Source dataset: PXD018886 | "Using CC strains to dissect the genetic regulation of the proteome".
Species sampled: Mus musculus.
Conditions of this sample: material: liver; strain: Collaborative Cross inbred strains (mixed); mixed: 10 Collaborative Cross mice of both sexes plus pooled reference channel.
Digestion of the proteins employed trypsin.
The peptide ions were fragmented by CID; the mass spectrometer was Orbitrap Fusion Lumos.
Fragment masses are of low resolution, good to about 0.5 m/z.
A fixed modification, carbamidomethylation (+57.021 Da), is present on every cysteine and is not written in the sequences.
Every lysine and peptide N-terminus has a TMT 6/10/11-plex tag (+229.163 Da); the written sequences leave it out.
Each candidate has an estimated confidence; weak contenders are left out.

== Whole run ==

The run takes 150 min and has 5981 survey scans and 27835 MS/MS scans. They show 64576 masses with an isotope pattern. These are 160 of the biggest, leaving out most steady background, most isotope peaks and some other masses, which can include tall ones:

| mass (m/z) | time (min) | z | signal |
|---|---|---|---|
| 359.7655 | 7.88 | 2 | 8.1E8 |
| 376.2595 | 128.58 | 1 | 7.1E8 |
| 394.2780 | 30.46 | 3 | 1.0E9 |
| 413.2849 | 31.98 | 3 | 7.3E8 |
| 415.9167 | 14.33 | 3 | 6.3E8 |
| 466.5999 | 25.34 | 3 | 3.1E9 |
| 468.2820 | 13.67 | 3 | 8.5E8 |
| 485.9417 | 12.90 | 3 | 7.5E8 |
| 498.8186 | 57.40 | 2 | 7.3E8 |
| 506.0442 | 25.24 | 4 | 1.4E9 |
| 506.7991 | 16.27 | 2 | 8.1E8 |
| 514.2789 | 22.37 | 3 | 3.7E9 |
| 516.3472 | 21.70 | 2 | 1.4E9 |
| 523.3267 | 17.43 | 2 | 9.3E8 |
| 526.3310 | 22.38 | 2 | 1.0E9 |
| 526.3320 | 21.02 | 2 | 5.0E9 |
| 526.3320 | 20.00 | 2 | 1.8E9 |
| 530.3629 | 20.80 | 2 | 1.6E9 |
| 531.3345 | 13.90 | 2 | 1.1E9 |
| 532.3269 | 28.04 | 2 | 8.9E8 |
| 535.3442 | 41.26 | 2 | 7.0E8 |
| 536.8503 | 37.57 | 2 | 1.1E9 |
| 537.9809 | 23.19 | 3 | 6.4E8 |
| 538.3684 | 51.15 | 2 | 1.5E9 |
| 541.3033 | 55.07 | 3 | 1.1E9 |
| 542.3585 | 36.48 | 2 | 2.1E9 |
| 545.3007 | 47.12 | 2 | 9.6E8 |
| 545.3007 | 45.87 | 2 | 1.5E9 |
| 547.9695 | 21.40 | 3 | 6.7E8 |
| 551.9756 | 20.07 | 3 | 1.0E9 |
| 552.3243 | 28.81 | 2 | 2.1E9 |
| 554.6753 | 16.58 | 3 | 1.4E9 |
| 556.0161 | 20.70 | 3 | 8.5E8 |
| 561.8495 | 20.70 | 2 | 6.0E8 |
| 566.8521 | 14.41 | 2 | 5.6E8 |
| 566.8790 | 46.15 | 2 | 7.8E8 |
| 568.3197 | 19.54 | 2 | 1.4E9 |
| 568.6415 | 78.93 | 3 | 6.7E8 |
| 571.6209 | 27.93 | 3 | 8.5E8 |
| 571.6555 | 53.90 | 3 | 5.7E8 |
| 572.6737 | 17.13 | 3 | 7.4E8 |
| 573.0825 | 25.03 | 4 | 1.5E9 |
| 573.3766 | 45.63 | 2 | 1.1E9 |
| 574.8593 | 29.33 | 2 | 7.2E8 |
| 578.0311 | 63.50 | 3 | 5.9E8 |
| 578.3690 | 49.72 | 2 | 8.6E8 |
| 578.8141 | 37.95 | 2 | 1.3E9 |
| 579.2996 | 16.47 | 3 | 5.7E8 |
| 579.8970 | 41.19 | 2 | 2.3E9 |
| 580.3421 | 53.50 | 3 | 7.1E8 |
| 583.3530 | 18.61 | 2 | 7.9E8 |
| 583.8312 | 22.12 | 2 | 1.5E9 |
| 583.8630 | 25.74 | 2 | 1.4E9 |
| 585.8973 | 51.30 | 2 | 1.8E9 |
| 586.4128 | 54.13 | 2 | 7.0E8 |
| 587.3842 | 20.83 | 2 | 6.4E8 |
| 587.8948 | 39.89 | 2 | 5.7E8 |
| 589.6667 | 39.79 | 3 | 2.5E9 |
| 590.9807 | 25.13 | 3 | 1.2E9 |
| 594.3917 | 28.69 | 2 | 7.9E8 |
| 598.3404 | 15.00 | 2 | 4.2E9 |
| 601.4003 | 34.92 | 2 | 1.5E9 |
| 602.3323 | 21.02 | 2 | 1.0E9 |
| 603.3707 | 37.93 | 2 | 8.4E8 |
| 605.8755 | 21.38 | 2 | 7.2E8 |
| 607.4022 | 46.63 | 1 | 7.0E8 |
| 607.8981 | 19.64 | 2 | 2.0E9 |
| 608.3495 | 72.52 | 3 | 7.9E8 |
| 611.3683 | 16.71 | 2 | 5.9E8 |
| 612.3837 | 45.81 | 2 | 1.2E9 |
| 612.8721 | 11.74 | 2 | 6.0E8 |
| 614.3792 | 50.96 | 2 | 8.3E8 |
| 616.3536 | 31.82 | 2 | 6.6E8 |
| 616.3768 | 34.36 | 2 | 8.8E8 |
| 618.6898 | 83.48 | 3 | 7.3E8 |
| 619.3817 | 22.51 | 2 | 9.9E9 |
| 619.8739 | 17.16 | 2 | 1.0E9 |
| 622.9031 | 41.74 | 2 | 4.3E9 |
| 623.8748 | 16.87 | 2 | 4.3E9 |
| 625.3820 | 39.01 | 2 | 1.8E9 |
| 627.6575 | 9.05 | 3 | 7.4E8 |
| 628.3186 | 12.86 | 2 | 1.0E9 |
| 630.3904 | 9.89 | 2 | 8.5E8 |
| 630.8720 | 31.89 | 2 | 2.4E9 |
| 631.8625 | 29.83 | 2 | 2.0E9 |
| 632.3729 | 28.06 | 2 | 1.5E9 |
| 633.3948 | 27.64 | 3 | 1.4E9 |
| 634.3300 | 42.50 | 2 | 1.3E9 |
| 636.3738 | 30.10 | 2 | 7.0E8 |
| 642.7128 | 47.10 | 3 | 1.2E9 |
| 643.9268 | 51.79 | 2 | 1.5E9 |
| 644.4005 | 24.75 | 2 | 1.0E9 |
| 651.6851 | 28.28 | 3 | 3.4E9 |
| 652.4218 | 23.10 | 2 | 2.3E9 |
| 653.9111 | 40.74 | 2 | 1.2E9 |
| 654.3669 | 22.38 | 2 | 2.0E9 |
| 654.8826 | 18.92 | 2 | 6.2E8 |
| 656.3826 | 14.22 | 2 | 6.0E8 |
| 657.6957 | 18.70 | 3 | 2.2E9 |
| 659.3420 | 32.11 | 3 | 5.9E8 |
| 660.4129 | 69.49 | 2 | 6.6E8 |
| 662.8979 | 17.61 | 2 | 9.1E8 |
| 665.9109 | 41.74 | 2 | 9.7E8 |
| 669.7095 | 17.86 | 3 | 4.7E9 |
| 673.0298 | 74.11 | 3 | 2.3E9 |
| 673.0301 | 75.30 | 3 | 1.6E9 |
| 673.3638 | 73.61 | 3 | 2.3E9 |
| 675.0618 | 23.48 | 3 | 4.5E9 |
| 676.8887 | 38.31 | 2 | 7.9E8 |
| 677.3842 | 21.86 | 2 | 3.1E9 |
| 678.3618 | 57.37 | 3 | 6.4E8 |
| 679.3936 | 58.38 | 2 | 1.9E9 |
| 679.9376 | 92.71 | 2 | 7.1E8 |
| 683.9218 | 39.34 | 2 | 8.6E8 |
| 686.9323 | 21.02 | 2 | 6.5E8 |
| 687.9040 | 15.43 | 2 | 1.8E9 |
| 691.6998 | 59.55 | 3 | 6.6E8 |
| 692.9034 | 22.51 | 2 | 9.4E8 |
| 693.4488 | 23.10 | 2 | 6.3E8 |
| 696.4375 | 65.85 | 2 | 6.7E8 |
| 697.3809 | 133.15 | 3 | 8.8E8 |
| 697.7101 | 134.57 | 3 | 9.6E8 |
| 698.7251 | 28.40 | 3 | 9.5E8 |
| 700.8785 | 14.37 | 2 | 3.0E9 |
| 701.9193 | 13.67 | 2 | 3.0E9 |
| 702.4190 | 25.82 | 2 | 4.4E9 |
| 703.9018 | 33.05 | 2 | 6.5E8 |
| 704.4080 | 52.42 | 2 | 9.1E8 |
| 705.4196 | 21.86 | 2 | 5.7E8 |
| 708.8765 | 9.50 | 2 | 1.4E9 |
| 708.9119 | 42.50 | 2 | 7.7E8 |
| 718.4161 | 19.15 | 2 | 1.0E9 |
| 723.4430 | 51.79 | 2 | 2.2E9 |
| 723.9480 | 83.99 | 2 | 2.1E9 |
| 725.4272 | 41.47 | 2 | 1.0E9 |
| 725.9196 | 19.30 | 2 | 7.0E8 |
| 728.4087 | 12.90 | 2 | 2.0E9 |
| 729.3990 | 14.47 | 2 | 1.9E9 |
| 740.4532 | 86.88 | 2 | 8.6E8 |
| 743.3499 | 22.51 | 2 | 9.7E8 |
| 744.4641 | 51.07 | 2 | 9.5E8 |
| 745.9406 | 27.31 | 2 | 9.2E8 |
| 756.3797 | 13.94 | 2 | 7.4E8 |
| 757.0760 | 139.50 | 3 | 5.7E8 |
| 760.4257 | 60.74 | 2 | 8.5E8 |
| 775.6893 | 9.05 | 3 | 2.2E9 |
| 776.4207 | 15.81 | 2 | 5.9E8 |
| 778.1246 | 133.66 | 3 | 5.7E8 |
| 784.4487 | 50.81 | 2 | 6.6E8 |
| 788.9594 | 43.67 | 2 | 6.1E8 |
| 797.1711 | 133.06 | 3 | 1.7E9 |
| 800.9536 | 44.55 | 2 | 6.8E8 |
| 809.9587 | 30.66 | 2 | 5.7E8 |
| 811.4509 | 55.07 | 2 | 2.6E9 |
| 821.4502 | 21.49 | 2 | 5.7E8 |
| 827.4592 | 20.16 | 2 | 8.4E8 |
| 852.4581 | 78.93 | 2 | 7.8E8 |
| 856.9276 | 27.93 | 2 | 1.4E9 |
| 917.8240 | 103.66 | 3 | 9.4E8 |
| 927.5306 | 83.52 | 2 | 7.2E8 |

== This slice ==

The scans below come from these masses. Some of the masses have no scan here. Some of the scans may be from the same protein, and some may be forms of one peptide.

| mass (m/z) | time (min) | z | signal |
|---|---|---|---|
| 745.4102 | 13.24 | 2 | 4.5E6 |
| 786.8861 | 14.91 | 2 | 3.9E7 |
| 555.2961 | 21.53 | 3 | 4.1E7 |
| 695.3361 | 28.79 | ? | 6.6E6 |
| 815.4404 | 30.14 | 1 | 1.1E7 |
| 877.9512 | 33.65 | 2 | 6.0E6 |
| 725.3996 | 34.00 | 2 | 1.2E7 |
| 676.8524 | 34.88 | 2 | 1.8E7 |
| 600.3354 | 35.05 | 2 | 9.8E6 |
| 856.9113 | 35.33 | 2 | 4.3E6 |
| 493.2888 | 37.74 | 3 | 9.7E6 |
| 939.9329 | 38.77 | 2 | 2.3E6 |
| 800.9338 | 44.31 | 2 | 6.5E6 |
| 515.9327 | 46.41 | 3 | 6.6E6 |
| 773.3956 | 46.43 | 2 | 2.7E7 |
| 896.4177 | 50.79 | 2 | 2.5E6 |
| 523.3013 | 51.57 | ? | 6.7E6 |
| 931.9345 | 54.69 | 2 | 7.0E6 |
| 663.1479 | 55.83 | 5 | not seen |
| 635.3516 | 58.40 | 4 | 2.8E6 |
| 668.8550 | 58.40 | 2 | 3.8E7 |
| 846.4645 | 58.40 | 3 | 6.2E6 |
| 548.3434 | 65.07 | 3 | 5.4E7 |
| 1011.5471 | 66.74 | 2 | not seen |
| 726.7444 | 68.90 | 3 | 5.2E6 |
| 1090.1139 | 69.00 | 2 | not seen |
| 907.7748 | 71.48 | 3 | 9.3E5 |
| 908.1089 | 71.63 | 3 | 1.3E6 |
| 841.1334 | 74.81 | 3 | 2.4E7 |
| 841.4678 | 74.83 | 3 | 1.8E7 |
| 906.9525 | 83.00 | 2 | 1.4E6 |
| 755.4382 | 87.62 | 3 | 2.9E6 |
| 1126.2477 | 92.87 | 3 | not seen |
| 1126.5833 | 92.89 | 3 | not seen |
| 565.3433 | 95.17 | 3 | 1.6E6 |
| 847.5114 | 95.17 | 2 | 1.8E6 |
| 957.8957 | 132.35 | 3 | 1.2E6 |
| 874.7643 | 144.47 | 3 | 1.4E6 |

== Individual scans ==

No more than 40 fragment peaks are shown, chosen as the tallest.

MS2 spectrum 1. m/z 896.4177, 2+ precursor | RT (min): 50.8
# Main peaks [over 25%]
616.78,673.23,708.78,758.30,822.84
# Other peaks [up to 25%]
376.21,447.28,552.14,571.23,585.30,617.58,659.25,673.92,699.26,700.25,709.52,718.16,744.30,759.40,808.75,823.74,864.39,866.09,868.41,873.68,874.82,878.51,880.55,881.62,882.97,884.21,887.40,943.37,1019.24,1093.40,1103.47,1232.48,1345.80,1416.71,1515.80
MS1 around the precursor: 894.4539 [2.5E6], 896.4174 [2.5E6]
Explained peaks: y3 at 376.21 | y4 at 447.28 | b3 at 585.30 | b8++ at 616.78 | b9++ at 673.23 | b4 at 699.26 | b4 M+1 at 700.25 | b10++ at 708.78 | b11++ at 758.30 | b12++ at 822.84 | parent-H2O++ at 887.40 | b6 at 943.37 | y9 at 1093.40 | b7 at 1103.47 | b8 at 1232.48 | b9 at 1345.80 | b10 at 1416.71 | b11 at 1515.80
Hits: {"HSMNPFCEIAVEE": "99%"}
Protein: Electron transfer flavoprotein subunit beta (Etfb, Q9DCW4)

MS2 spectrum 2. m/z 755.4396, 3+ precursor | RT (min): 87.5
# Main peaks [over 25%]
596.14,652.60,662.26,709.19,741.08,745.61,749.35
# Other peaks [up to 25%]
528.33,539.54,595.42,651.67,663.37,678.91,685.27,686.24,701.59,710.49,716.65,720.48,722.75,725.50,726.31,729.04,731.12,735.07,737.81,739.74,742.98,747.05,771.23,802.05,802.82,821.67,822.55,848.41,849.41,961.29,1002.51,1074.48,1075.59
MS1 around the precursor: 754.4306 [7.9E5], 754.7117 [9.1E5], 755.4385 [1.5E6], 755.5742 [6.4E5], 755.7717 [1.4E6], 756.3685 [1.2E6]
Explained peaks: b3 at 528.33 | b8++ at 539.54 | b9++ at 596.14 | b10++ at 652.60 | y6 at 662.26 | y6 M+1 at 663.37 | b11++ at 709.19 | y7 at 749.35 | b13++ at 802.05 | b6 at 821.67 | b6 M+1 at 822.55 | y8 at 848.41 | y8 M+1 at 849.41 | b17++ at 1002.51 | y10 at 1074.48 | y10 M+1 at 1075.59
Hits: {"QLGPPVQQIILVSPM[+15.9949]GVSR": "90%"}
Protein: General vesicular transport factor p115 (Uso1, Q9Z1Z0)

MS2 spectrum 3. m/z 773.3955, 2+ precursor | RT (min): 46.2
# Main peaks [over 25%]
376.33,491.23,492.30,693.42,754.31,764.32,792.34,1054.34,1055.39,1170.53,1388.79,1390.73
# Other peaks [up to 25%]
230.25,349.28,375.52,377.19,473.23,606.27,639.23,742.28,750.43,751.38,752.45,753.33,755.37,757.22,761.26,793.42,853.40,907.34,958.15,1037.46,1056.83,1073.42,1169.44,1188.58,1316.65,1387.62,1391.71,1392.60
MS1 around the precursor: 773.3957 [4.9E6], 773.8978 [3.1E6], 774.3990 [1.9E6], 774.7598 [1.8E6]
Explained peaks: a1 at 349.28 | y1 at 376.33 | b1 at 377.19 | y2-H2O at 473.23 | y2 at 491.23 | b2 at 492.30 | y3 at 606.27 | b3 at 639.23 | y4 at 693.42 | b4 at 754.31 | b4 M+1 at 755.37 | parent-H2O++ at 764.32 | y5 at 792.34 | y5 M+1 at 793.42 | b5 at 853.40 | y6 at 907.34 | y7 at 1054.34 | b7 at 1055.39 | y8 at 1169.44 | b8 at 1170.53
Hits: {"FDFDVSDDK": "99%"}
Protein: Steroid 17-alpha-hydroxylase/17,20 lyase (Cyp17a1, P27786)

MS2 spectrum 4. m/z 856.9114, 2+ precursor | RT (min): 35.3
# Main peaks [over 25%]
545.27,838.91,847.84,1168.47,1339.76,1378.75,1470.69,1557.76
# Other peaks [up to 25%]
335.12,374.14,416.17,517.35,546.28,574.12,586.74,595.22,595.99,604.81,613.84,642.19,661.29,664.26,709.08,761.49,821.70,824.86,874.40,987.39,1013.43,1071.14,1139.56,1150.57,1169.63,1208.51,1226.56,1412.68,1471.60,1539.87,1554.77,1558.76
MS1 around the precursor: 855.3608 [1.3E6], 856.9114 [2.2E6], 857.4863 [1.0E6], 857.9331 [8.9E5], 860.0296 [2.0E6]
Explained peaks: y3 at 374.14 | b1 at 416.17 | a2 at 517.35 | b2 at 545.27 | b2 M+1 at 546.28 | y5 at 574.12 | b3 at 642.19 | parent-H2O++ at 847.84 | b8 at 1139.56 | y11-H2O at 1150.57 | y11 at 1168.47 | y11 M+1 at 1169.63 | b9-H2O at 1208.51 | b9 at 1226.56 | b10 at 1339.76 | b11 at 1470.69 | b11 M+1 at 1471.60 | b12 at 1557.76 | b12 M+1 at 1558.76
Hits: {"WEPPPSTDSIMSH": "99%"}
Protein: H-2 class I histocompatibility antigen, Q10 alpha chain (H2-Q10, P01898)

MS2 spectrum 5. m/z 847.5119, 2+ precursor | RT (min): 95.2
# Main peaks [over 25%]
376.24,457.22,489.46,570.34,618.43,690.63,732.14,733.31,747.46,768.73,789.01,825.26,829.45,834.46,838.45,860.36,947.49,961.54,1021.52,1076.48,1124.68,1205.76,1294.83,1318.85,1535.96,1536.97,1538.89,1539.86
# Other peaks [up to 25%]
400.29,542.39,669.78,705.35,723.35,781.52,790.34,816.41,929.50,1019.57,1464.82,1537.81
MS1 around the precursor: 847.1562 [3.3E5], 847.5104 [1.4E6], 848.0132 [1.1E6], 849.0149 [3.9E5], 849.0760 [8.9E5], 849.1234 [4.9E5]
Explained peaks: y1 at 376.24 | b2 at 400.29 | b3 at 457.22 | y2 at 489.46 | a4 at 542.39 | b4 at 570.34 | y3 at 618.43 | a5 at 705.35 | b5 at 733.31 | y4 at 747.46 | b6-H2O at 816.41 | b6 at 834.46 | parent-H2O++ at 838.45 | y5 at 860.36 | b7-H2O at 929.50 | b7 at 947.49 | y6 at 961.54 | b8 at 1076.48 | y7 at 1124.68 | b9 at 1205.76 | y9 at 1294.83 | b10 at 1318.85
Hits: {"GLGLYTLEELK": "99%"}
Protein: Aldehyde oxidase 3 (Aox3, G3X982)

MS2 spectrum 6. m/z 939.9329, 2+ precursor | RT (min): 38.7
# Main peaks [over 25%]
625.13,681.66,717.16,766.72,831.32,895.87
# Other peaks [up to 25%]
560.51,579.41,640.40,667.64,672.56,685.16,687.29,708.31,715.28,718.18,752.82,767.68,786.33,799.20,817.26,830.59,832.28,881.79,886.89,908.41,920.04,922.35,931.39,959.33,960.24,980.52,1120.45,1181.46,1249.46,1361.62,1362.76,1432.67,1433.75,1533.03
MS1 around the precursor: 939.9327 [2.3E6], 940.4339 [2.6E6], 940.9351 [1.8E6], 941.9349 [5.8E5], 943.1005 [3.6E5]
Explained peaks: b8++ at 625.13 | b9++ at 681.66 | a4 at 687.29 | b4 at 715.28 | b10++ at 717.16 | b11++ at 766.72 | b12++ at 831.32 | b13++ at 895.87 | b6 at 959.33 | b9 at 1361.62 | b10 at 1432.67
Hits: {"HSM[+15.9949]NPFCEIAVEEA": "99%"}
Protein: Electron transfer flavoprotein subunit beta (Etfb, Q9DCW4)

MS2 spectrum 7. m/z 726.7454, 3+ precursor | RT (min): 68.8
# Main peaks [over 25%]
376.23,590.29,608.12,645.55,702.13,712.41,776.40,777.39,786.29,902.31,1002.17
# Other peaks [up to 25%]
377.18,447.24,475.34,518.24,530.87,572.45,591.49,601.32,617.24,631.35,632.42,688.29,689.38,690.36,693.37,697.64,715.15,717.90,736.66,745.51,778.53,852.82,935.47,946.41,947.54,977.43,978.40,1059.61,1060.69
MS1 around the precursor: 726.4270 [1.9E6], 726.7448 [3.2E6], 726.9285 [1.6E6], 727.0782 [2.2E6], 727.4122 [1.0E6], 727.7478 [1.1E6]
Explained peaks: y1 at 376.23 | y1 M+1 at 377.18 | y2 at 475.34 | y3 at 590.29 | y3 M+1 at 591.49 | y10++ or a4 at 601.32 | b10++ at 617.24 | b11++ at 645.55 | y4 at 689.38 | y12++ or b12++ at 702.13 | b13++ at 745.51 | y5 or b5 at 776.40 | b16++ at 902.31 | y7 at 946.41 | b7 at 977.43
Hits: {"SLQAFSNPSAGISVDVK": "90%"}
Protein: 5'-3' exonuclease PLD4 (Pld4, Q8BG07)

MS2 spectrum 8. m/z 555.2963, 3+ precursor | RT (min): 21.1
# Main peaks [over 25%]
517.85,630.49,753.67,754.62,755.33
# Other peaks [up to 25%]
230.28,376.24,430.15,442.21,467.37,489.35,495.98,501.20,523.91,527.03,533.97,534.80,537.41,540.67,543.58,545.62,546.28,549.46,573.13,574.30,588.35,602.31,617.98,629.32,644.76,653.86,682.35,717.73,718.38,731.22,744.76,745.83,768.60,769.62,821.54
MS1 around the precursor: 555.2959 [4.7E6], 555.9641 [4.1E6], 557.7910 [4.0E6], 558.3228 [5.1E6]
Explained peaks: no ion series assigned
Hits: no peptide assigned

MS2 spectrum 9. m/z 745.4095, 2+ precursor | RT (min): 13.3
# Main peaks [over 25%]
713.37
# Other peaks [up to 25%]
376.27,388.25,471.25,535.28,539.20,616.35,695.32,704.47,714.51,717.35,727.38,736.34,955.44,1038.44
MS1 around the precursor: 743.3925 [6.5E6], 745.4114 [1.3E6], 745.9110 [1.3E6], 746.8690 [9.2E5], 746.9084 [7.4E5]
Explained peaks: y1 at 376.27 | b3 at 535.28 | y2 at 539.20 | parent-H2O++ at 736.34 | y6 at 955.44
Hits: {"SAM[+15.9949]PYGVYK": "90%"}
Protein: Isoform ATE1-2 of Arginyl-tRNA--protein transferase 1 (Ate1, Q9Z2A5-2) (or a close relative)

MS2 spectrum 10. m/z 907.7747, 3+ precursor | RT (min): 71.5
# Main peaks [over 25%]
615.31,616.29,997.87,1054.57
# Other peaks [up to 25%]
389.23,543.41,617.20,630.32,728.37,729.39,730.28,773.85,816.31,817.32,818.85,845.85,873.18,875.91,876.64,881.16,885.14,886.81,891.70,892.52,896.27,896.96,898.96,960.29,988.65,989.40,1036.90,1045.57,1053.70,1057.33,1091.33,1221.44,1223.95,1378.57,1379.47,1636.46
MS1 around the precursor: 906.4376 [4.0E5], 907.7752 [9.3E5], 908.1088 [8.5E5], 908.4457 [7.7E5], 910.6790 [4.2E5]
Explained peaks: y3 at 389.23 | b3 at 543.41 | y5 at 615.31 | y5 M+1 at 616.29 | b4 at 630.32 | y6 at 728.37 | b5 at 729.39 | b5 M+1 at 730.28 | b14++ at 818.85 | b15++ at 875.91 | b17++ at 997.87 | b18++ at 1053.70
Hits: {"SLLSVSSGMEGDNEDNEIPEITR": "90%"}
Protein: Phosphoinositide 3-kinase adapter protein 1 (Pik3ap1, Q9EQ32)

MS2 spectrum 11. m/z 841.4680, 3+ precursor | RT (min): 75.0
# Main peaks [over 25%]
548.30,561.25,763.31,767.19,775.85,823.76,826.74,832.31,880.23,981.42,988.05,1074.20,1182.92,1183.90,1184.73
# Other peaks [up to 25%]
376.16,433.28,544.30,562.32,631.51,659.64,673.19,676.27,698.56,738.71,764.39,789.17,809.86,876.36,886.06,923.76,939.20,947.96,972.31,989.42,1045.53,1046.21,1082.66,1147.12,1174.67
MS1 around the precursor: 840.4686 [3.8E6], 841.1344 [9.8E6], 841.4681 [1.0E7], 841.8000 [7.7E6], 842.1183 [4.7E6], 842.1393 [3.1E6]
Explained peaks: y1 at 376.16 | y2 at 433.28 | y3-NH3 at 544.30 | y3 at 561.25 | y3 M+1 at 562.32 | b9++ at 631.51 | y4 at 676.27 | b11++ at 738.71 | y5 at 763.31 | y5 M+1 at 764.39 | b12++ at 767.19 | y13++ at 809.86 | b13++ at 823.76 | y6 at 876.36 | b14++ at 880.23 | b15++ at 923.76 | b16++ at 981.42 | y7 at 989.42 | b17++ at 1045.53
Hits: {"EFSGRPQMVTLGLLSDQGK via the M+1 peak": "95%", "EFSGRPQ[+0.9840]MVTLGLLSDQGK": "5%"}
Protein: Steroid 17-alpha-hydroxylase/17,20 lyase (Cyp17a1, P27786)

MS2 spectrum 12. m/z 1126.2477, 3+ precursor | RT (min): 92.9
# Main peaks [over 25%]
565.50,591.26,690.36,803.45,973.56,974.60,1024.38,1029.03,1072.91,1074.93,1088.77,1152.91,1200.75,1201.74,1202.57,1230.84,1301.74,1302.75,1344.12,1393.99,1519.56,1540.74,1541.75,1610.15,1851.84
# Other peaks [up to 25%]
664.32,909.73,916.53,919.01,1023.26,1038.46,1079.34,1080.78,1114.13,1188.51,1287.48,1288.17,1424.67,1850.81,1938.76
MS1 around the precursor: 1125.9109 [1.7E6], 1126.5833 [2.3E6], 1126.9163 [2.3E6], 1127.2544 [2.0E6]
Explained peaks: y9++ or b3 at 565.50 | y3 at 591.26 | b4 at 664.32 | y4 at 690.36 | y5 at 803.45 | y15-H2O++ or b7 at 909.73 | y6 at 916.53 | y15++ at 919.01 | y7 at 973.56 | y7 M+1 at 974.60 | b8 at 1024.38 | b16++ at 1038.46 | y8 at 1072.91 | y18-H2O++ at 1074.93 | b17++ at 1088.77 | b19++ at 1152.91 | y10 at 1200.75 | y10 M+1 at 1201.74 | b20++ at 1202.57 | b21++ at 1230.84 | b22++ at 1287.48 | y11 at 1301.74 | y11 M+1 at 1302.75 | b23++ at 1344.12 | b24++ at 1393.99 | b14 at 1851.84 | b15 at 1938.76
Hits: {"TAYVGTSN[+0.9840]WSEDYFSHTAGVGLIVSQK": "85%", "TAYVGTSNWSEDYFSHTAGVGLIVSQK via the M+1 peak": "5%"}
Protein: 5'-3' exonuclease PLD4 (Pld4, Q8BG07)

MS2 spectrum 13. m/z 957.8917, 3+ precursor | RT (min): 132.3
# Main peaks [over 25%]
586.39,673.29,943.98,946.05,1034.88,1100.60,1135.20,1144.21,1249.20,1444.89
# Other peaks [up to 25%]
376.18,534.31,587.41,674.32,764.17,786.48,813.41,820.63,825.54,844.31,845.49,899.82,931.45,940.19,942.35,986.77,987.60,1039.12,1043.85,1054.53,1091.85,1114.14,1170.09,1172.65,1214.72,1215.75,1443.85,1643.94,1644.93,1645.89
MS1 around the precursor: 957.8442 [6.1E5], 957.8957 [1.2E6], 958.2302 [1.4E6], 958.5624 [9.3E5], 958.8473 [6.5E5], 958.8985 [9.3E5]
Explained peaks: y1 at 376.18 | y3 at 586.39 | y3 M+1 at 587.41 | y4 at 673.29 | y4 M+1 at 674.32 | y5 at 786.48 | b17-H2O++ at 813.41 | y6 at 899.82 | b19++ at 943.98 | y7 or b20++ at 986.77 | b21-H2O++ at 1034.88 | b21++ at 1043.85 | b22++ at 1100.60 | b12 at 1172.65 | b25++ at 1249.20 | b15 at 1443.85 | b17 at 1643.94
Hits: {"LGGFGGAGVGGITAVTVNQSLLSPLK": "90%"}
Protein: Keratin, type II cytoskeletal 8 (Krt8, P11679) (or a close relative)

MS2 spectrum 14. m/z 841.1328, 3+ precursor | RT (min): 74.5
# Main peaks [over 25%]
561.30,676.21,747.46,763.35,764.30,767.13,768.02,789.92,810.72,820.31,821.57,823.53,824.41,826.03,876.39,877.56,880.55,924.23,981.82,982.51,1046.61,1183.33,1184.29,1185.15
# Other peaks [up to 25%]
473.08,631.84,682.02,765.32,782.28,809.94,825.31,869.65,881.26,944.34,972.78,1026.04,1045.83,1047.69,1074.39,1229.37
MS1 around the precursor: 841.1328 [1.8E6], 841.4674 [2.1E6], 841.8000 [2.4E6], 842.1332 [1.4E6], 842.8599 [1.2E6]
Explained peaks: y3 at 561.30 | y4 at 676.21 | b10++ at 682.02 | y5 at 763.35 | y5 M+1 at 764.30 | b12++ at 767.13 | y13++ at 809.94 | b13++ at 823.53 | y6 at 876.39 | y8 at 1046.61 | y8 M+1 at 1047.69
Hits: {"EFSGRPQMVTLGLLSDQGK": "90%"}
Protein: Steroid 17-alpha-hydroxylase/17,20 lyase (Cyp17a1, P27786)

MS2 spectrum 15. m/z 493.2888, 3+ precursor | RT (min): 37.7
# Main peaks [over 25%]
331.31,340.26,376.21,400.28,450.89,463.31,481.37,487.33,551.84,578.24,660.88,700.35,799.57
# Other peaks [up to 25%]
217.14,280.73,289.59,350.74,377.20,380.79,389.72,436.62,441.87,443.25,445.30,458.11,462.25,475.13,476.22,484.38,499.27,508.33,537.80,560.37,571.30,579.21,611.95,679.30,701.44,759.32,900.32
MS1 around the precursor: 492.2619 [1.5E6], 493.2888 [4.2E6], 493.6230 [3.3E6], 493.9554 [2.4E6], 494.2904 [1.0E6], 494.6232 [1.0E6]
Explained peaks: y3++ at 289.59 | y4++ at 340.26 | b4++ at 350.74 | y1 at 376.21 | y1 M+1 at 377.20 | y5-H2O++ at 380.79 | y5++ at 389.72 | b5++ at 400.28 | b6-H2O++ at 441.87 | b6++ at 450.89 | b2 at 458.11 | y2 at 463.31 | parent-H2O+++ at 487.33 | b7-H2O++ at 499.27 | b7++ at 508.33 | b8++ at 551.84 | b3 at 571.30 | y3 at 578.24 | y3 M+1 at 579.21 | y4 at 679.30 | b4 at 700.35 | b4 M+1 at 701.44 | b6 at 900.32
Hits: {"LDLEVTDSK": "99%"}
Protein: General vesicular transport factor p115 (Uso1, Q9Z1Z0)

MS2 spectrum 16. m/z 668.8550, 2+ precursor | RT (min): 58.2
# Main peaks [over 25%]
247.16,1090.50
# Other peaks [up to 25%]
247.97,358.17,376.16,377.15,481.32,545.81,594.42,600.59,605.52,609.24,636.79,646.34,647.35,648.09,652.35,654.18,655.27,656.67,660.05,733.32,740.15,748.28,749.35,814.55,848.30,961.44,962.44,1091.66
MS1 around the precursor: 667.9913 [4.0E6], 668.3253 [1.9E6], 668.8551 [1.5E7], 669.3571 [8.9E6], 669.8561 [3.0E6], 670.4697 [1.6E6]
Explained peaks: y2 at 247.16 | y3 at 376.16 | y3 M+1 at 377.15 | parent-H2O++ at 660.05 | b4 at 733.32 | b6 at 961.44 | b6 M+1 at 962.44 | b7 at 1090.50 | b7 M+1 at 1091.66
Hits: {"IVYQDIEPM": "99%"}
Protein: Aldehyde oxidase 3 (Aox3, G3X982)

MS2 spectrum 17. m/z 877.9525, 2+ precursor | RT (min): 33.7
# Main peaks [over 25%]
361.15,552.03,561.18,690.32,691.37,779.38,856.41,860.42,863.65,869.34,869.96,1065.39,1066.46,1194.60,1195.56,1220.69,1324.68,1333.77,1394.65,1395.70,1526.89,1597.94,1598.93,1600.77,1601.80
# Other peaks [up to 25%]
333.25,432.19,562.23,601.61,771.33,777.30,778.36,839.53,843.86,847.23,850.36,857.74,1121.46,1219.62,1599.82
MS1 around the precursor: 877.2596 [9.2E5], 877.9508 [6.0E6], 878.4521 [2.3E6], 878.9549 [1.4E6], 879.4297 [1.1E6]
Explained peaks: a1 at 333.25 | b1 at 361.15 | b2 at 432.19 | b3 at 561.18 | b3 M+1 at 562.23 | b4 at 690.32 | b4 M+1 at 691.37 | b5 at 777.30 | y7 at 850.36 | parent-H2O++ at 869.34 | y9 at 1065.39 | y10 at 1194.60 | b9 at 1219.62 | y12 at 1394.65
Hits: {"MAEESQNTVLTFR": "99%"}
Protein: Aldehyde oxidase 3 (Aox3, G3X982)

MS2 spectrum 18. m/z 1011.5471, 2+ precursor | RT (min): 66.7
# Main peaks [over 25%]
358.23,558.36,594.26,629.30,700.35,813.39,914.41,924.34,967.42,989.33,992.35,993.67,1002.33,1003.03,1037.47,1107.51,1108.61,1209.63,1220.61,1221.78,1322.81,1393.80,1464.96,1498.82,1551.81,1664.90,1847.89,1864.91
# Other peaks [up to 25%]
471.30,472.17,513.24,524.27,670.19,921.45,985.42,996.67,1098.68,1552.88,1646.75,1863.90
Explained peaks: b1 at 358.23 | b2 at 471.30 | b3 at 558.36 | y5 at 594.26 | b4 at 629.30 | b5 at 700.35 | b6 at 813.39 | b7 at 914.41 | y8 at 924.34 | b8 at 985.42 | parent-H2O++ at 1002.33 | y9 at 1037.47 | b9 at 1098.68 | y10 at 1108.61 | y11 at 1209.63 | y12 at 1322.81 | y13 at 1393.80 | y14 at 1464.96 | b13-NH3 at 1498.82 | y15 at 1551.81 | y15 M+1 at 1552.88 | y16-H2O at 1646.75 | y16 at 1664.90 | b16 at 1847.89
Hits: {"QLSAAITALNSESNFAR": "99%"}
Protein: Citrate synthase, mitochondrial (Cs, Q9CZU6)

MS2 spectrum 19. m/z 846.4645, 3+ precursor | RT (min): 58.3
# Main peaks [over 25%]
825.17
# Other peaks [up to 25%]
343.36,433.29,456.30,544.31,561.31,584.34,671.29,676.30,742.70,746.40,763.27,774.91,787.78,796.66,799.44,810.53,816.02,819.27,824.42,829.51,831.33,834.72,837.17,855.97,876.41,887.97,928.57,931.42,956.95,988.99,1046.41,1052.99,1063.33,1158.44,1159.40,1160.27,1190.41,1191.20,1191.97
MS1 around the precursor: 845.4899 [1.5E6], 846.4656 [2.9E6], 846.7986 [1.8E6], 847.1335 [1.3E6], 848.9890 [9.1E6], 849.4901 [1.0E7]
Compared with scan 14, the neutral mass is about 16.00 Da heavier. The peaks in common include scan 14's y3, y4, y5, y6 and y8. Shifted by that mass, divided by the ion's charge: scan 14's b13++ to 831.33.
Explained peaks: y2 at 433.29 | y3-NH3 at 544.31 | y3 at 561.31 | y4 at 676.30 | y5 at 763.27 | b13++ at 831.33 | y6 at 876.41 | b14++ at 887.97 | b15++ at 931.42 | b16++ at 988.99 | y8 at 1046.41 | b17++ at 1052.99 | y9 at 1159.40 | y9 M+1 at 1160.27
Hits: {"EFSGRPQM[+15.9949]VTLGLLSDQGK": "90%"}
Protein: Steroid 17-alpha-hydroxylase/17,20 lyase (Cyp17a1, P27786)

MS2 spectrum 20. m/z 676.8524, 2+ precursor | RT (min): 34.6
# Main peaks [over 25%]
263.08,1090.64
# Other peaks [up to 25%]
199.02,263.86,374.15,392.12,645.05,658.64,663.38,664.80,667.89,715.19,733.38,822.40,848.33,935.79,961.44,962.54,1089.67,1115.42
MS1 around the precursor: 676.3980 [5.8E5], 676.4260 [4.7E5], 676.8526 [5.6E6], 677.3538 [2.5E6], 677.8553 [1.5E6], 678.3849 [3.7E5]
Compared with scan 16, the neutral mass is about 15.99 Da heavier. The peaks in common include that scan's b4, b6 and b7. Shifted by that mass: scan 16's y2 to 263.08, y3 to 392.12.
Explained peaks: y2 at 263.08 | y3-H2O at 374.15 | y3 at 392.12 | parent-H2O++ at 667.89 | b4 at 733.38 | b6 at 961.44 | b6 M+1 at 962.54 | b7 at 1090.64
Hits: {"IVYQDIEPM[+15.9949]": "98%"}
Protein: Aldehyde oxidase 3 (Aox3, G3X982)

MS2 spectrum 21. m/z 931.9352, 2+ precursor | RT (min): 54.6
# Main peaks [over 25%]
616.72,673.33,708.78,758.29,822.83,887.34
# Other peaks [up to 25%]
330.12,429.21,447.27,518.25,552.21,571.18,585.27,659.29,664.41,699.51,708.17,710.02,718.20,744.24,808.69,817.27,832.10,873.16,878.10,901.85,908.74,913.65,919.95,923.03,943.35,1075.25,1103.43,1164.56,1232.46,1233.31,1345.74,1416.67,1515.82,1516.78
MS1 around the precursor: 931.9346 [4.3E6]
Against scan 6, the neutral mass is about 16.00 Da lighter. Shifted by that mass, divided by the ion's charge: scan 6's b4 to 699.51, b6 to 943.35, b8++ to 616.72, b9 to 1345.74, b9++ to 673.33.
Explained peaks: y4-H2O at 429.21 | y4 at 447.27 | y5 at 518.25 | b3 at 585.27 | b8++ at 616.72 | b9++ at 673.33 | b4 at 699.51 | b10++ at 708.78 | b11++ at 758.29 | b12++ at 822.83 | b13++ at 887.34 | parent-H2O++ at 923.03 | b6 at 943.35 | b7 at 1103.43 | y10 at 1164.56 | b8 at 1232.46 | b8 M+1 at 1233.31 | b9 at 1345.74 | b10 at 1416.67 | b11 at 1515.82 | b11 M+1 at 1516.78
Hits: {"HSMNPFCEIAVEEA": "99%"}
Protein: Electron transfer flavoprotein subunit beta (Etfb, Q9DCW4)

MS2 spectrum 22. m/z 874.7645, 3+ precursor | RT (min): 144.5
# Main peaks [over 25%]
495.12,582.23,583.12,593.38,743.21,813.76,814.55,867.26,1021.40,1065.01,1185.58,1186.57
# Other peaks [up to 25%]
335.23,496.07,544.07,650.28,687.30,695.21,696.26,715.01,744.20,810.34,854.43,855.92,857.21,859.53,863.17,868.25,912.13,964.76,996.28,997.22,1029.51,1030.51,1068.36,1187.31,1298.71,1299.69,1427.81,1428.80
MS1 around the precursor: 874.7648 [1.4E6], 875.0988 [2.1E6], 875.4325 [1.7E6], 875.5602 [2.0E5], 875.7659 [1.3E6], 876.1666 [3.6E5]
Explained peaks: y2 at 335.23 | y3 at 495.12 | y3 M+1 at 496.07 | y4 at 582.23 | y4 M+1 at 583.12 | b9++ at 593.38 | b10++ at 650.28 | y5 at 695.21 | y5 M+1 at 696.26 | y6 at 810.34 | b13++ at 813.76 | y7 at 867.26 | y7 M+1 at 868.25 | b16++ at 964.76 | y8 at 996.28 | b17++ at 1021.40 | b7 at 1029.51 | b18++ at 1065.01 | b9 at 1185.58 | b9 M+1 at 1186.57 | b10 at 1298.71 | b10 M+1 at 1299.69 | b11 at 1427.81 | b11 M+1 at 1428.80
Hits: {"AIIEEMLGVLEQAEGDISCCR": "99%"}
Protein: Pyroglutamyl-peptidase 1 (Pgpep1, Q9ESW8)

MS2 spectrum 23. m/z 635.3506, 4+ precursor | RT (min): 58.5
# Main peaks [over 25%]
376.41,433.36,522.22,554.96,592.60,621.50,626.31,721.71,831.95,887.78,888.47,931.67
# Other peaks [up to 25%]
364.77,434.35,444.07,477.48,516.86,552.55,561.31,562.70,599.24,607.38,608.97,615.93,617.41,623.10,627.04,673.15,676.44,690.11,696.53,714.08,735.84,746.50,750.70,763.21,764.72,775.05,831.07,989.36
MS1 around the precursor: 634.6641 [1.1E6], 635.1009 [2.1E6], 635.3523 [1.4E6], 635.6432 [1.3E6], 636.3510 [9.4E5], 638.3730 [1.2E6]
Explained peaks: y1 at 376.41 | y2 at 433.36 | y2 M+1 at 434.35 | y3 at 561.31 | y4 at 676.44 | b10++ at 690.11 | b12++ at 775.05 | b14++ at 888.47 | b15++ at 931.67 | b16++ or y7 at 989.36
Hits: {"EFSGRPQM[+15.9949]VTLGLLSDQGK via the M+1 peak": "95%"}
Protein: Steroid 17-alpha-hydroxylase/17,20 lyase (Cyp17a1, P27786)

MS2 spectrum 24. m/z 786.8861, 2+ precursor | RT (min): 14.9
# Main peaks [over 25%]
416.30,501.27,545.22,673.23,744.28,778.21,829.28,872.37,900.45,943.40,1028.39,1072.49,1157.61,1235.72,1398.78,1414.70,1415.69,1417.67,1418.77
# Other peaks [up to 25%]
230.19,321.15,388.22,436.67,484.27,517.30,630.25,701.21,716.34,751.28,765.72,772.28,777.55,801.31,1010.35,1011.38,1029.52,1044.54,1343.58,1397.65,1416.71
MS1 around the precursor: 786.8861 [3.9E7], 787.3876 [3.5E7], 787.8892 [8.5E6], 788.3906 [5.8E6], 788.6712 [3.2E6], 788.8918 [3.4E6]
Explained peaks: y2-NH3 at 321.15 | a1 at 388.22 | b1 at 416.30 | y3 at 501.27 | a2 at 517.30 | b2 at 545.22 | y4 at 630.25 | b3 at 673.23 | y5 at 701.21 | a4 at 716.34 | b4 at 744.28 | y6 at 772.28 | b5 at 801.31 | y7 at 829.28 | b6 at 872.37 | y8 at 900.45 | b7 at 943.40 | y9-H2O at 1010.35 | y9-NH3 at 1011.38 | y9 at 1028.39 | y9 M+1 at 1029.52 | a8 at 1044.54 | b8 at 1072.49 | y10 at 1157.61 | b9 at 1235.72 | b10 at 1398.78
Hits: {"WEQAGAAEYYR": "99%"}
Protein: H-2 class I histocompatibility antigen, Q10 alpha chain (H2-Q10, P01898) (or a close relative)

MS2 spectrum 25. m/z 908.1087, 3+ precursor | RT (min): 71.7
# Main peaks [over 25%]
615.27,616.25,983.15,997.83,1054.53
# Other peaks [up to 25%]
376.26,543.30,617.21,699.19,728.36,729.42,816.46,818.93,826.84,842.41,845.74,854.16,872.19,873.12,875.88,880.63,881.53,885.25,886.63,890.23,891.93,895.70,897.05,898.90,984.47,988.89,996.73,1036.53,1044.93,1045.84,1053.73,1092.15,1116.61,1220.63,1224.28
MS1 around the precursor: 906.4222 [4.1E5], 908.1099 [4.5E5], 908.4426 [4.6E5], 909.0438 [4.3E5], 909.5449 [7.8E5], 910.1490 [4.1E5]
Explained peaks: b3 at 543.30 | y5 at 615.27 | y5 M+1 at 616.25 | y6 at 728.36 | b5 at 729.42 | b6 at 816.46 | b15++ at 875.88 | b17++ at 997.83 | b18-H2O++ at 1044.93 | b10 at 1220.63
Hits: {"SLLSVSSGMEGDNEDNEIPEITR via the M+1 peak": "90%"}
Protein: Phosphoinositide 3-kinase adapter protein 1 (Pik3ap1, Q9EQ32)

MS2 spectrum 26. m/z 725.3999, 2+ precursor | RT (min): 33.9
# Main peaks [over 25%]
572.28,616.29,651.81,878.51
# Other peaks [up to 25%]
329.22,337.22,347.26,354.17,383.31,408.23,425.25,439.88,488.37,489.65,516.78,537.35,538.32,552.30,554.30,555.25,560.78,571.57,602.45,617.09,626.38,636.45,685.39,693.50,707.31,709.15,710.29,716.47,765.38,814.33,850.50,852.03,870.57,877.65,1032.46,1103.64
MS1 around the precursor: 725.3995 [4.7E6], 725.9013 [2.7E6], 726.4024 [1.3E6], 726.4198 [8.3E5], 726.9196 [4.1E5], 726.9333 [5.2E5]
Explained peaks: b6++ at 439.88 | b3 at 537.35 | b3 M+1 at 538.32 | b9++ at 552.30 | y6-NH3 at 555.25 | y6 at 572.28 | b10++ at 616.29 | b4 at 636.45 | b11++ at 651.81 | y7 at 685.39 | parent-H2O++ at 716.47 | b5 at 765.38 | a6 at 850.50 | b6 at 878.51 | b9 at 1103.64
Hits: {"GIHVEIPGAQAE": "99%"}
Protein: Electron transfer flavoprotein subunit beta (Etfb, Q9DCW4)

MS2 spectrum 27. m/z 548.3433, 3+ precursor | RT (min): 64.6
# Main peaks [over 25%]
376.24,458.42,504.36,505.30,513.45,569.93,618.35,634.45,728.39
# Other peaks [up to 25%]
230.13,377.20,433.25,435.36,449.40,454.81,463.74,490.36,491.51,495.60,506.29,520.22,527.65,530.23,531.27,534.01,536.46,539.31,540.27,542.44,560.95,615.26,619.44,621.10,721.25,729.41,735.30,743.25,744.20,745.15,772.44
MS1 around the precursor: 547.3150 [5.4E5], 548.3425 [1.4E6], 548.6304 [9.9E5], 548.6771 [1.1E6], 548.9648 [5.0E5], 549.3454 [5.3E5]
Explained peaks: no ion series assigned
Hits: no peptide assigned

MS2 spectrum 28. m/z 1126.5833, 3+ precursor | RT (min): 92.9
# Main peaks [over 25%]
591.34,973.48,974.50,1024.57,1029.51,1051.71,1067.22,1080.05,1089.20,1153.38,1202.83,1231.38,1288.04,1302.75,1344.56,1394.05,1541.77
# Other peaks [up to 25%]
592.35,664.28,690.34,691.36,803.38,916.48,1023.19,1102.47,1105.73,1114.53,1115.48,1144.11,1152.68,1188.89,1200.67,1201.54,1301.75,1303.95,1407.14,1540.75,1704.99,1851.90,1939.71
Explained peaks: y3 at 591.34 | y3 M+1 at 592.35 | b4 at 664.28 | y4 at 690.34 | y5 at 803.38 | y6 at 916.48 | y7 at 973.48 | b8 at 1024.57 | b16-H2O++ at 1029.51 | b17-H2O++ at 1080.05 | b17++ at 1089.20 | b18-H2O++ at 1115.48 | b19-H2O++ at 1144.11 | b19++ at 1153.38 | y10 at 1200.67 | b20++ at 1202.83 | b21++ at 1231.38 | b22++ at 1288.04 | y11 at 1301.75 | b23++ at 1344.56 | b24++ at 1394.05 | y24++ at 1407.14 | b12 at 1541.77 | b14 at 1851.90
Hits: {"TAYVGTSN[+0.9840]WSEDYFSHTAGVGLIVSQK via the M+1 peak": "60%", "TAYVGTSNWSEDYFSHTAGVGLIVSQK via the M+2 peak": "30%"}
Protein: 5'-3' exonuclease PLD4 (Pld4, Q8BG07)

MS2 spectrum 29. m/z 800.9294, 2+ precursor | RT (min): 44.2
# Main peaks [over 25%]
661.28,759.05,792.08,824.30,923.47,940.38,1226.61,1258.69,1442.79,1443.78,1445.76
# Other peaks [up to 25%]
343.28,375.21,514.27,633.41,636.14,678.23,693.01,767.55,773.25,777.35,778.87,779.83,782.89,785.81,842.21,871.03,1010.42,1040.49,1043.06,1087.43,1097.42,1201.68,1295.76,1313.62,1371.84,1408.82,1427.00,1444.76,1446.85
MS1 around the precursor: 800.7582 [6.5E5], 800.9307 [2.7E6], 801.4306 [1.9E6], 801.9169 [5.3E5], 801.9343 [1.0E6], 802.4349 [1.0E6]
Explained peaks: b1 at 343.28 | y3 at 375.21 | b3 at 514.27 | a4 at 633.41 | b4 at 661.28 | y6 at 678.23 | y7 at 777.35 | parent-H2O++ at 792.08 | b5 at 824.30 | b6 at 923.47 | y8 at 940.38 | b7 at 1010.42 | y9 at 1087.43 | b8 at 1097.42 | b9 at 1226.61 | y11 at 1258.69 | b10 at 1313.62
Hits: {"LGNFYVSSESIR": "99%"}
Protein: Phosphoinositide 3-kinase adapter protein 1 (Pik3ap1, Q9EQ32)

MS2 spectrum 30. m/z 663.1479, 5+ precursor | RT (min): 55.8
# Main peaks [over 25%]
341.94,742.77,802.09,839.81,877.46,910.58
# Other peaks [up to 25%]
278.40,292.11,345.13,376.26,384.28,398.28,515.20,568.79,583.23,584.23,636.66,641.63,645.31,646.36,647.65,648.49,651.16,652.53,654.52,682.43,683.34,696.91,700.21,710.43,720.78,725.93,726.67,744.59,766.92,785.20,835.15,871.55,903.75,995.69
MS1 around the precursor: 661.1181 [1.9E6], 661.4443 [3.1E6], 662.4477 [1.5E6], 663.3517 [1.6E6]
Explained peaks: b3++ at 292.11 | b4++ at 341.94 | b1 at 345.13 | b5++ at 398.28 | y4 at 515.20 | b3 at 583.23 | b3 M+1 at 584.23 | b4 at 682.43 | b10++ at 696.91 | b11-H2O++ at 744.59 | y17+++ at 802.09 | y11++ at 835.15 | y18+++ at 839.81 | y19+++ at 877.46 | y12++ at 903.75 | y20+++ at 910.58 | y14++ at 995.69
Hits: {"DTHVIINLWALHHDKNEWDQPDR via the M+1 peak": "85%", "DTHVIINLWALHHDKN[+0.9840]EWDQPDR": "10%"}
Protein: Steroid 17-alpha-hydroxylase/17,20 lyase (Cyp17a1, P27786)

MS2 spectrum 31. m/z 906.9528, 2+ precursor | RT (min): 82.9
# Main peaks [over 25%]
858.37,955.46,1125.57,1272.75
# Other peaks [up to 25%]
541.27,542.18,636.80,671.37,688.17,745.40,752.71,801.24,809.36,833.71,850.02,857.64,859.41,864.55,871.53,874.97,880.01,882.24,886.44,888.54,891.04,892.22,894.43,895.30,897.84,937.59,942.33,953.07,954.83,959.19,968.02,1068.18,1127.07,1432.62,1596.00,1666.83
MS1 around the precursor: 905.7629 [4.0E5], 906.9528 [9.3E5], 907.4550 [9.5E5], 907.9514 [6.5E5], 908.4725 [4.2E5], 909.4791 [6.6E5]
Explained peaks: y4 at 541.27 | y5 at 688.17 | b4 at 745.40 | y6 at 801.24 | y7 or b5 at 858.37 | parent-H2O++ at 897.84 | y8 or b6 at 955.46 | y9 at 1068.18 | b8 at 1125.57 | b9 at 1272.75 | b10 at 1432.62 | b11 at 1596.00 | b12 at 1666.83
Hits: {"QVCQLPGLFCYAQ": "99%"}
Protein: Mitochondrial carrier homolog 2 (Mtch2, Q791V5)

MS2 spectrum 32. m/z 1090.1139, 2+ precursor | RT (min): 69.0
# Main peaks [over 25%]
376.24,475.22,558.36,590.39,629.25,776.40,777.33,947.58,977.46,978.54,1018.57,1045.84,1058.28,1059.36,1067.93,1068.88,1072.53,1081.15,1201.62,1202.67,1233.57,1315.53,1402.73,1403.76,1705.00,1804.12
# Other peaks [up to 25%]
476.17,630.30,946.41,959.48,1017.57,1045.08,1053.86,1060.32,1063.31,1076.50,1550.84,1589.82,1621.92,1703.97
Explained peaks: y1 at 376.24 | y2 at 475.22 | y2 M+1 at 476.17 | b3 at 558.36 | y3 at 590.39 | b4 at 629.25 | y5 or b5 at 776.40 | y7 at 946.41 | b7-H2O at 959.48 | b7 at 977.46 | y8 at 1017.57 | y10 at 1201.62 | y11 at 1315.53 | y12 at 1402.73 | b15 at 1703.97
Hits: {"SLQAFSNPSAGISVDVK via the M+1 peak": "55%", "SLQAFSN[+0.9840]PSAGISVDVK": "25%", "SLQ[+0.9840]AFSNPSAGISVDVK": "15%"}
Protein: 5'-3' exonuclease PLD4 (Pld4, Q8BG07)

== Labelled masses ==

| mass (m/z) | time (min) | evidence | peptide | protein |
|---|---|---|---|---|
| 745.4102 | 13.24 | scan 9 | SAM[+15.9949]PYGVYK | Ate1 (or a close relative) |
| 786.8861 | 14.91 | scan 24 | WEQAGAAEYYR | H2-Q10 (or a close relative) |
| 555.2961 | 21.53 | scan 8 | unknown | - |
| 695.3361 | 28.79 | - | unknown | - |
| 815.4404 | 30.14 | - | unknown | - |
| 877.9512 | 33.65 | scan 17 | MAEESQNTVLTFR | Aox3 |
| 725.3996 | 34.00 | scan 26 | GIHVEIPGAQAE | Etfb |
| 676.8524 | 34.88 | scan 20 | IVYQDIEPM[+15.9949] | Aox3 |
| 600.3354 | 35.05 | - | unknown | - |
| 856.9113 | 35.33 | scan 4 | WEPPPSTDSIMSH | H2-Q10 |
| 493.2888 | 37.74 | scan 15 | LDLEVTDSK | Uso1 |
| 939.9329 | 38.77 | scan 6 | HSM[+15.9949]NPFCEIAVEEA | Etfb |
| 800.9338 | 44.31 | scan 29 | LGNFYVSSESIR | Pik3ap1 |
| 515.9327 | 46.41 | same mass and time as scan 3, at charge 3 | FDFDVSDDK | Cyp17a1 |
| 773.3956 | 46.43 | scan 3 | FDFDVSDDK | Cyp17a1 |
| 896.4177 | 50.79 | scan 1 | HSMNPFCEIAVEE | Etfb |
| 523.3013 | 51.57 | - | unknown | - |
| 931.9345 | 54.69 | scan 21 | HSMNPFCEIAVEEA | Etfb |
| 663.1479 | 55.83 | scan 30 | DTHVIINLWALHHDKNEWDQPDR via the M+1 peak | Cyp17a1 |
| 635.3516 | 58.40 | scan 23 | EFSGRPQM[+15.9949]VTLGLLSDQGK via the M+1 peak | Cyp17a1 |
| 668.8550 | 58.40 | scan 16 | IVYQDIEPM | Aox3 |
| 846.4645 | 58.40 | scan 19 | EFSGRPQM[+15.9949]VTLGLLSDQGK | Cyp17a1 |
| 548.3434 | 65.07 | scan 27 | unknown | - |
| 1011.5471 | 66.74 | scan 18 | QLSAAITALNSESNFAR | Cs |
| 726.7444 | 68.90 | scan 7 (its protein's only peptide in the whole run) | SLQAFSNPSAGISVDVK | Pld4 (rests on one peptide) |
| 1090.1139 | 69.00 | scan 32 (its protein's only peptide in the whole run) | SLQAFSNPSAGISVDVK via the M+1 peak (uncertain) | Pld4 (rests on one peptide) |
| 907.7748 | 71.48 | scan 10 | SLLSVSSGMEGDNEDNEIPEITR | Pik3ap1 |
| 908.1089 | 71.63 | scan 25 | SLLSVSSGMEGDNEDNEIPEITR via the M+1 peak | Pik3ap1 |
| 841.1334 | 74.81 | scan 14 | EFSGRPQMVTLGLLSDQGK | Cyp17a1 |
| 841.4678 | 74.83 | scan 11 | EFSGRPQMVTLGLLSDQGK via the M+1 peak | Cyp17a1 |
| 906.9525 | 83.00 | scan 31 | QVCQLPGLFCYAQ | Mtch2 |
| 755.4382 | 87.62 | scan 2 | QLGPPVQQIILVSPM[+15.9949]GVSR | Uso1 |
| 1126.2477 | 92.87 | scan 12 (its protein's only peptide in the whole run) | TAYVGTSN[+0.9840]WSEDYFSHTAGVGLIVSQK | Pld4 (rests on one peptide) |
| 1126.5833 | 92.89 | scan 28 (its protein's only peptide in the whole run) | TAYVGTSN[+0.9840]WSEDYFSHTAGVGLIVSQK via the M+1 peak (uncertain) | Pld4 (rests on one peptide) |
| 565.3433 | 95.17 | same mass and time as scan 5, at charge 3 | GLGLYTLEELK | Aox3 |
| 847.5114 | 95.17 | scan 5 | GLGLYTLEELK | Aox3 |
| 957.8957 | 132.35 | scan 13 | LGGFGGAGVGGITAVTVNQSLLSPLK | Krt8 (or a close relative) |
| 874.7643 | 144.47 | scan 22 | AIIEEMLGVLEQAEGDISCCR | Pgpep1 |

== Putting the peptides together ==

- Scans 1, 6, 21 and 26: 3 peptides of Electron transfer flavoprotein subunit beta (Etfb, Q9DCW4). These scans cover residues 36-49 and 86-97 of its 255 residues.
- Scans 2 and 15: 2 peptides of General vesicular transport factor p115 (Uso1, Q9Z1Z0). These scans cover residues 152-170 and 895-903 of its 959 residues.
- Scans 3, 11, 14, 19, 23 and 30: 3 peptides of Steroid 17-alpha-hydroxylase/17,20 lyase (Cyp17a1, P27786). These scans cover residues 92-110, 388-410 and 462-470 of its 507 residues.
- Scans 4 and 24: 2 peptides of H-2 class I histocompatibility antigen, Q10 alpha chain (H2-Q10, P01898). These scans cover residues 171-181 and 298-310 of its 325 residues. 1 of the peptides could also come from a close relative.
- Scans 5, 16, 17 and 20: 3 peptides of Aldehyde oxidase 3 (Aox3, G3X982). These scans cover residues 225-237, 691-699 and 1207-1217 of its 1335 residues.
- Scans 7, 12, 28 and 32: 2 peptides of 5'-3' exonuclease PLD4 (Pld4, Q8BG07). These scans cover residues 391-407 and 435-461 of its 503 residues.
- Scans 10, 25 and 29: 2 peptides of Phosphoinositide 3-kinase adapter protein 1 (Pik3ap1, Q9EQ32). These scans cover residues 566-577 and 734-756 of its 811 residues.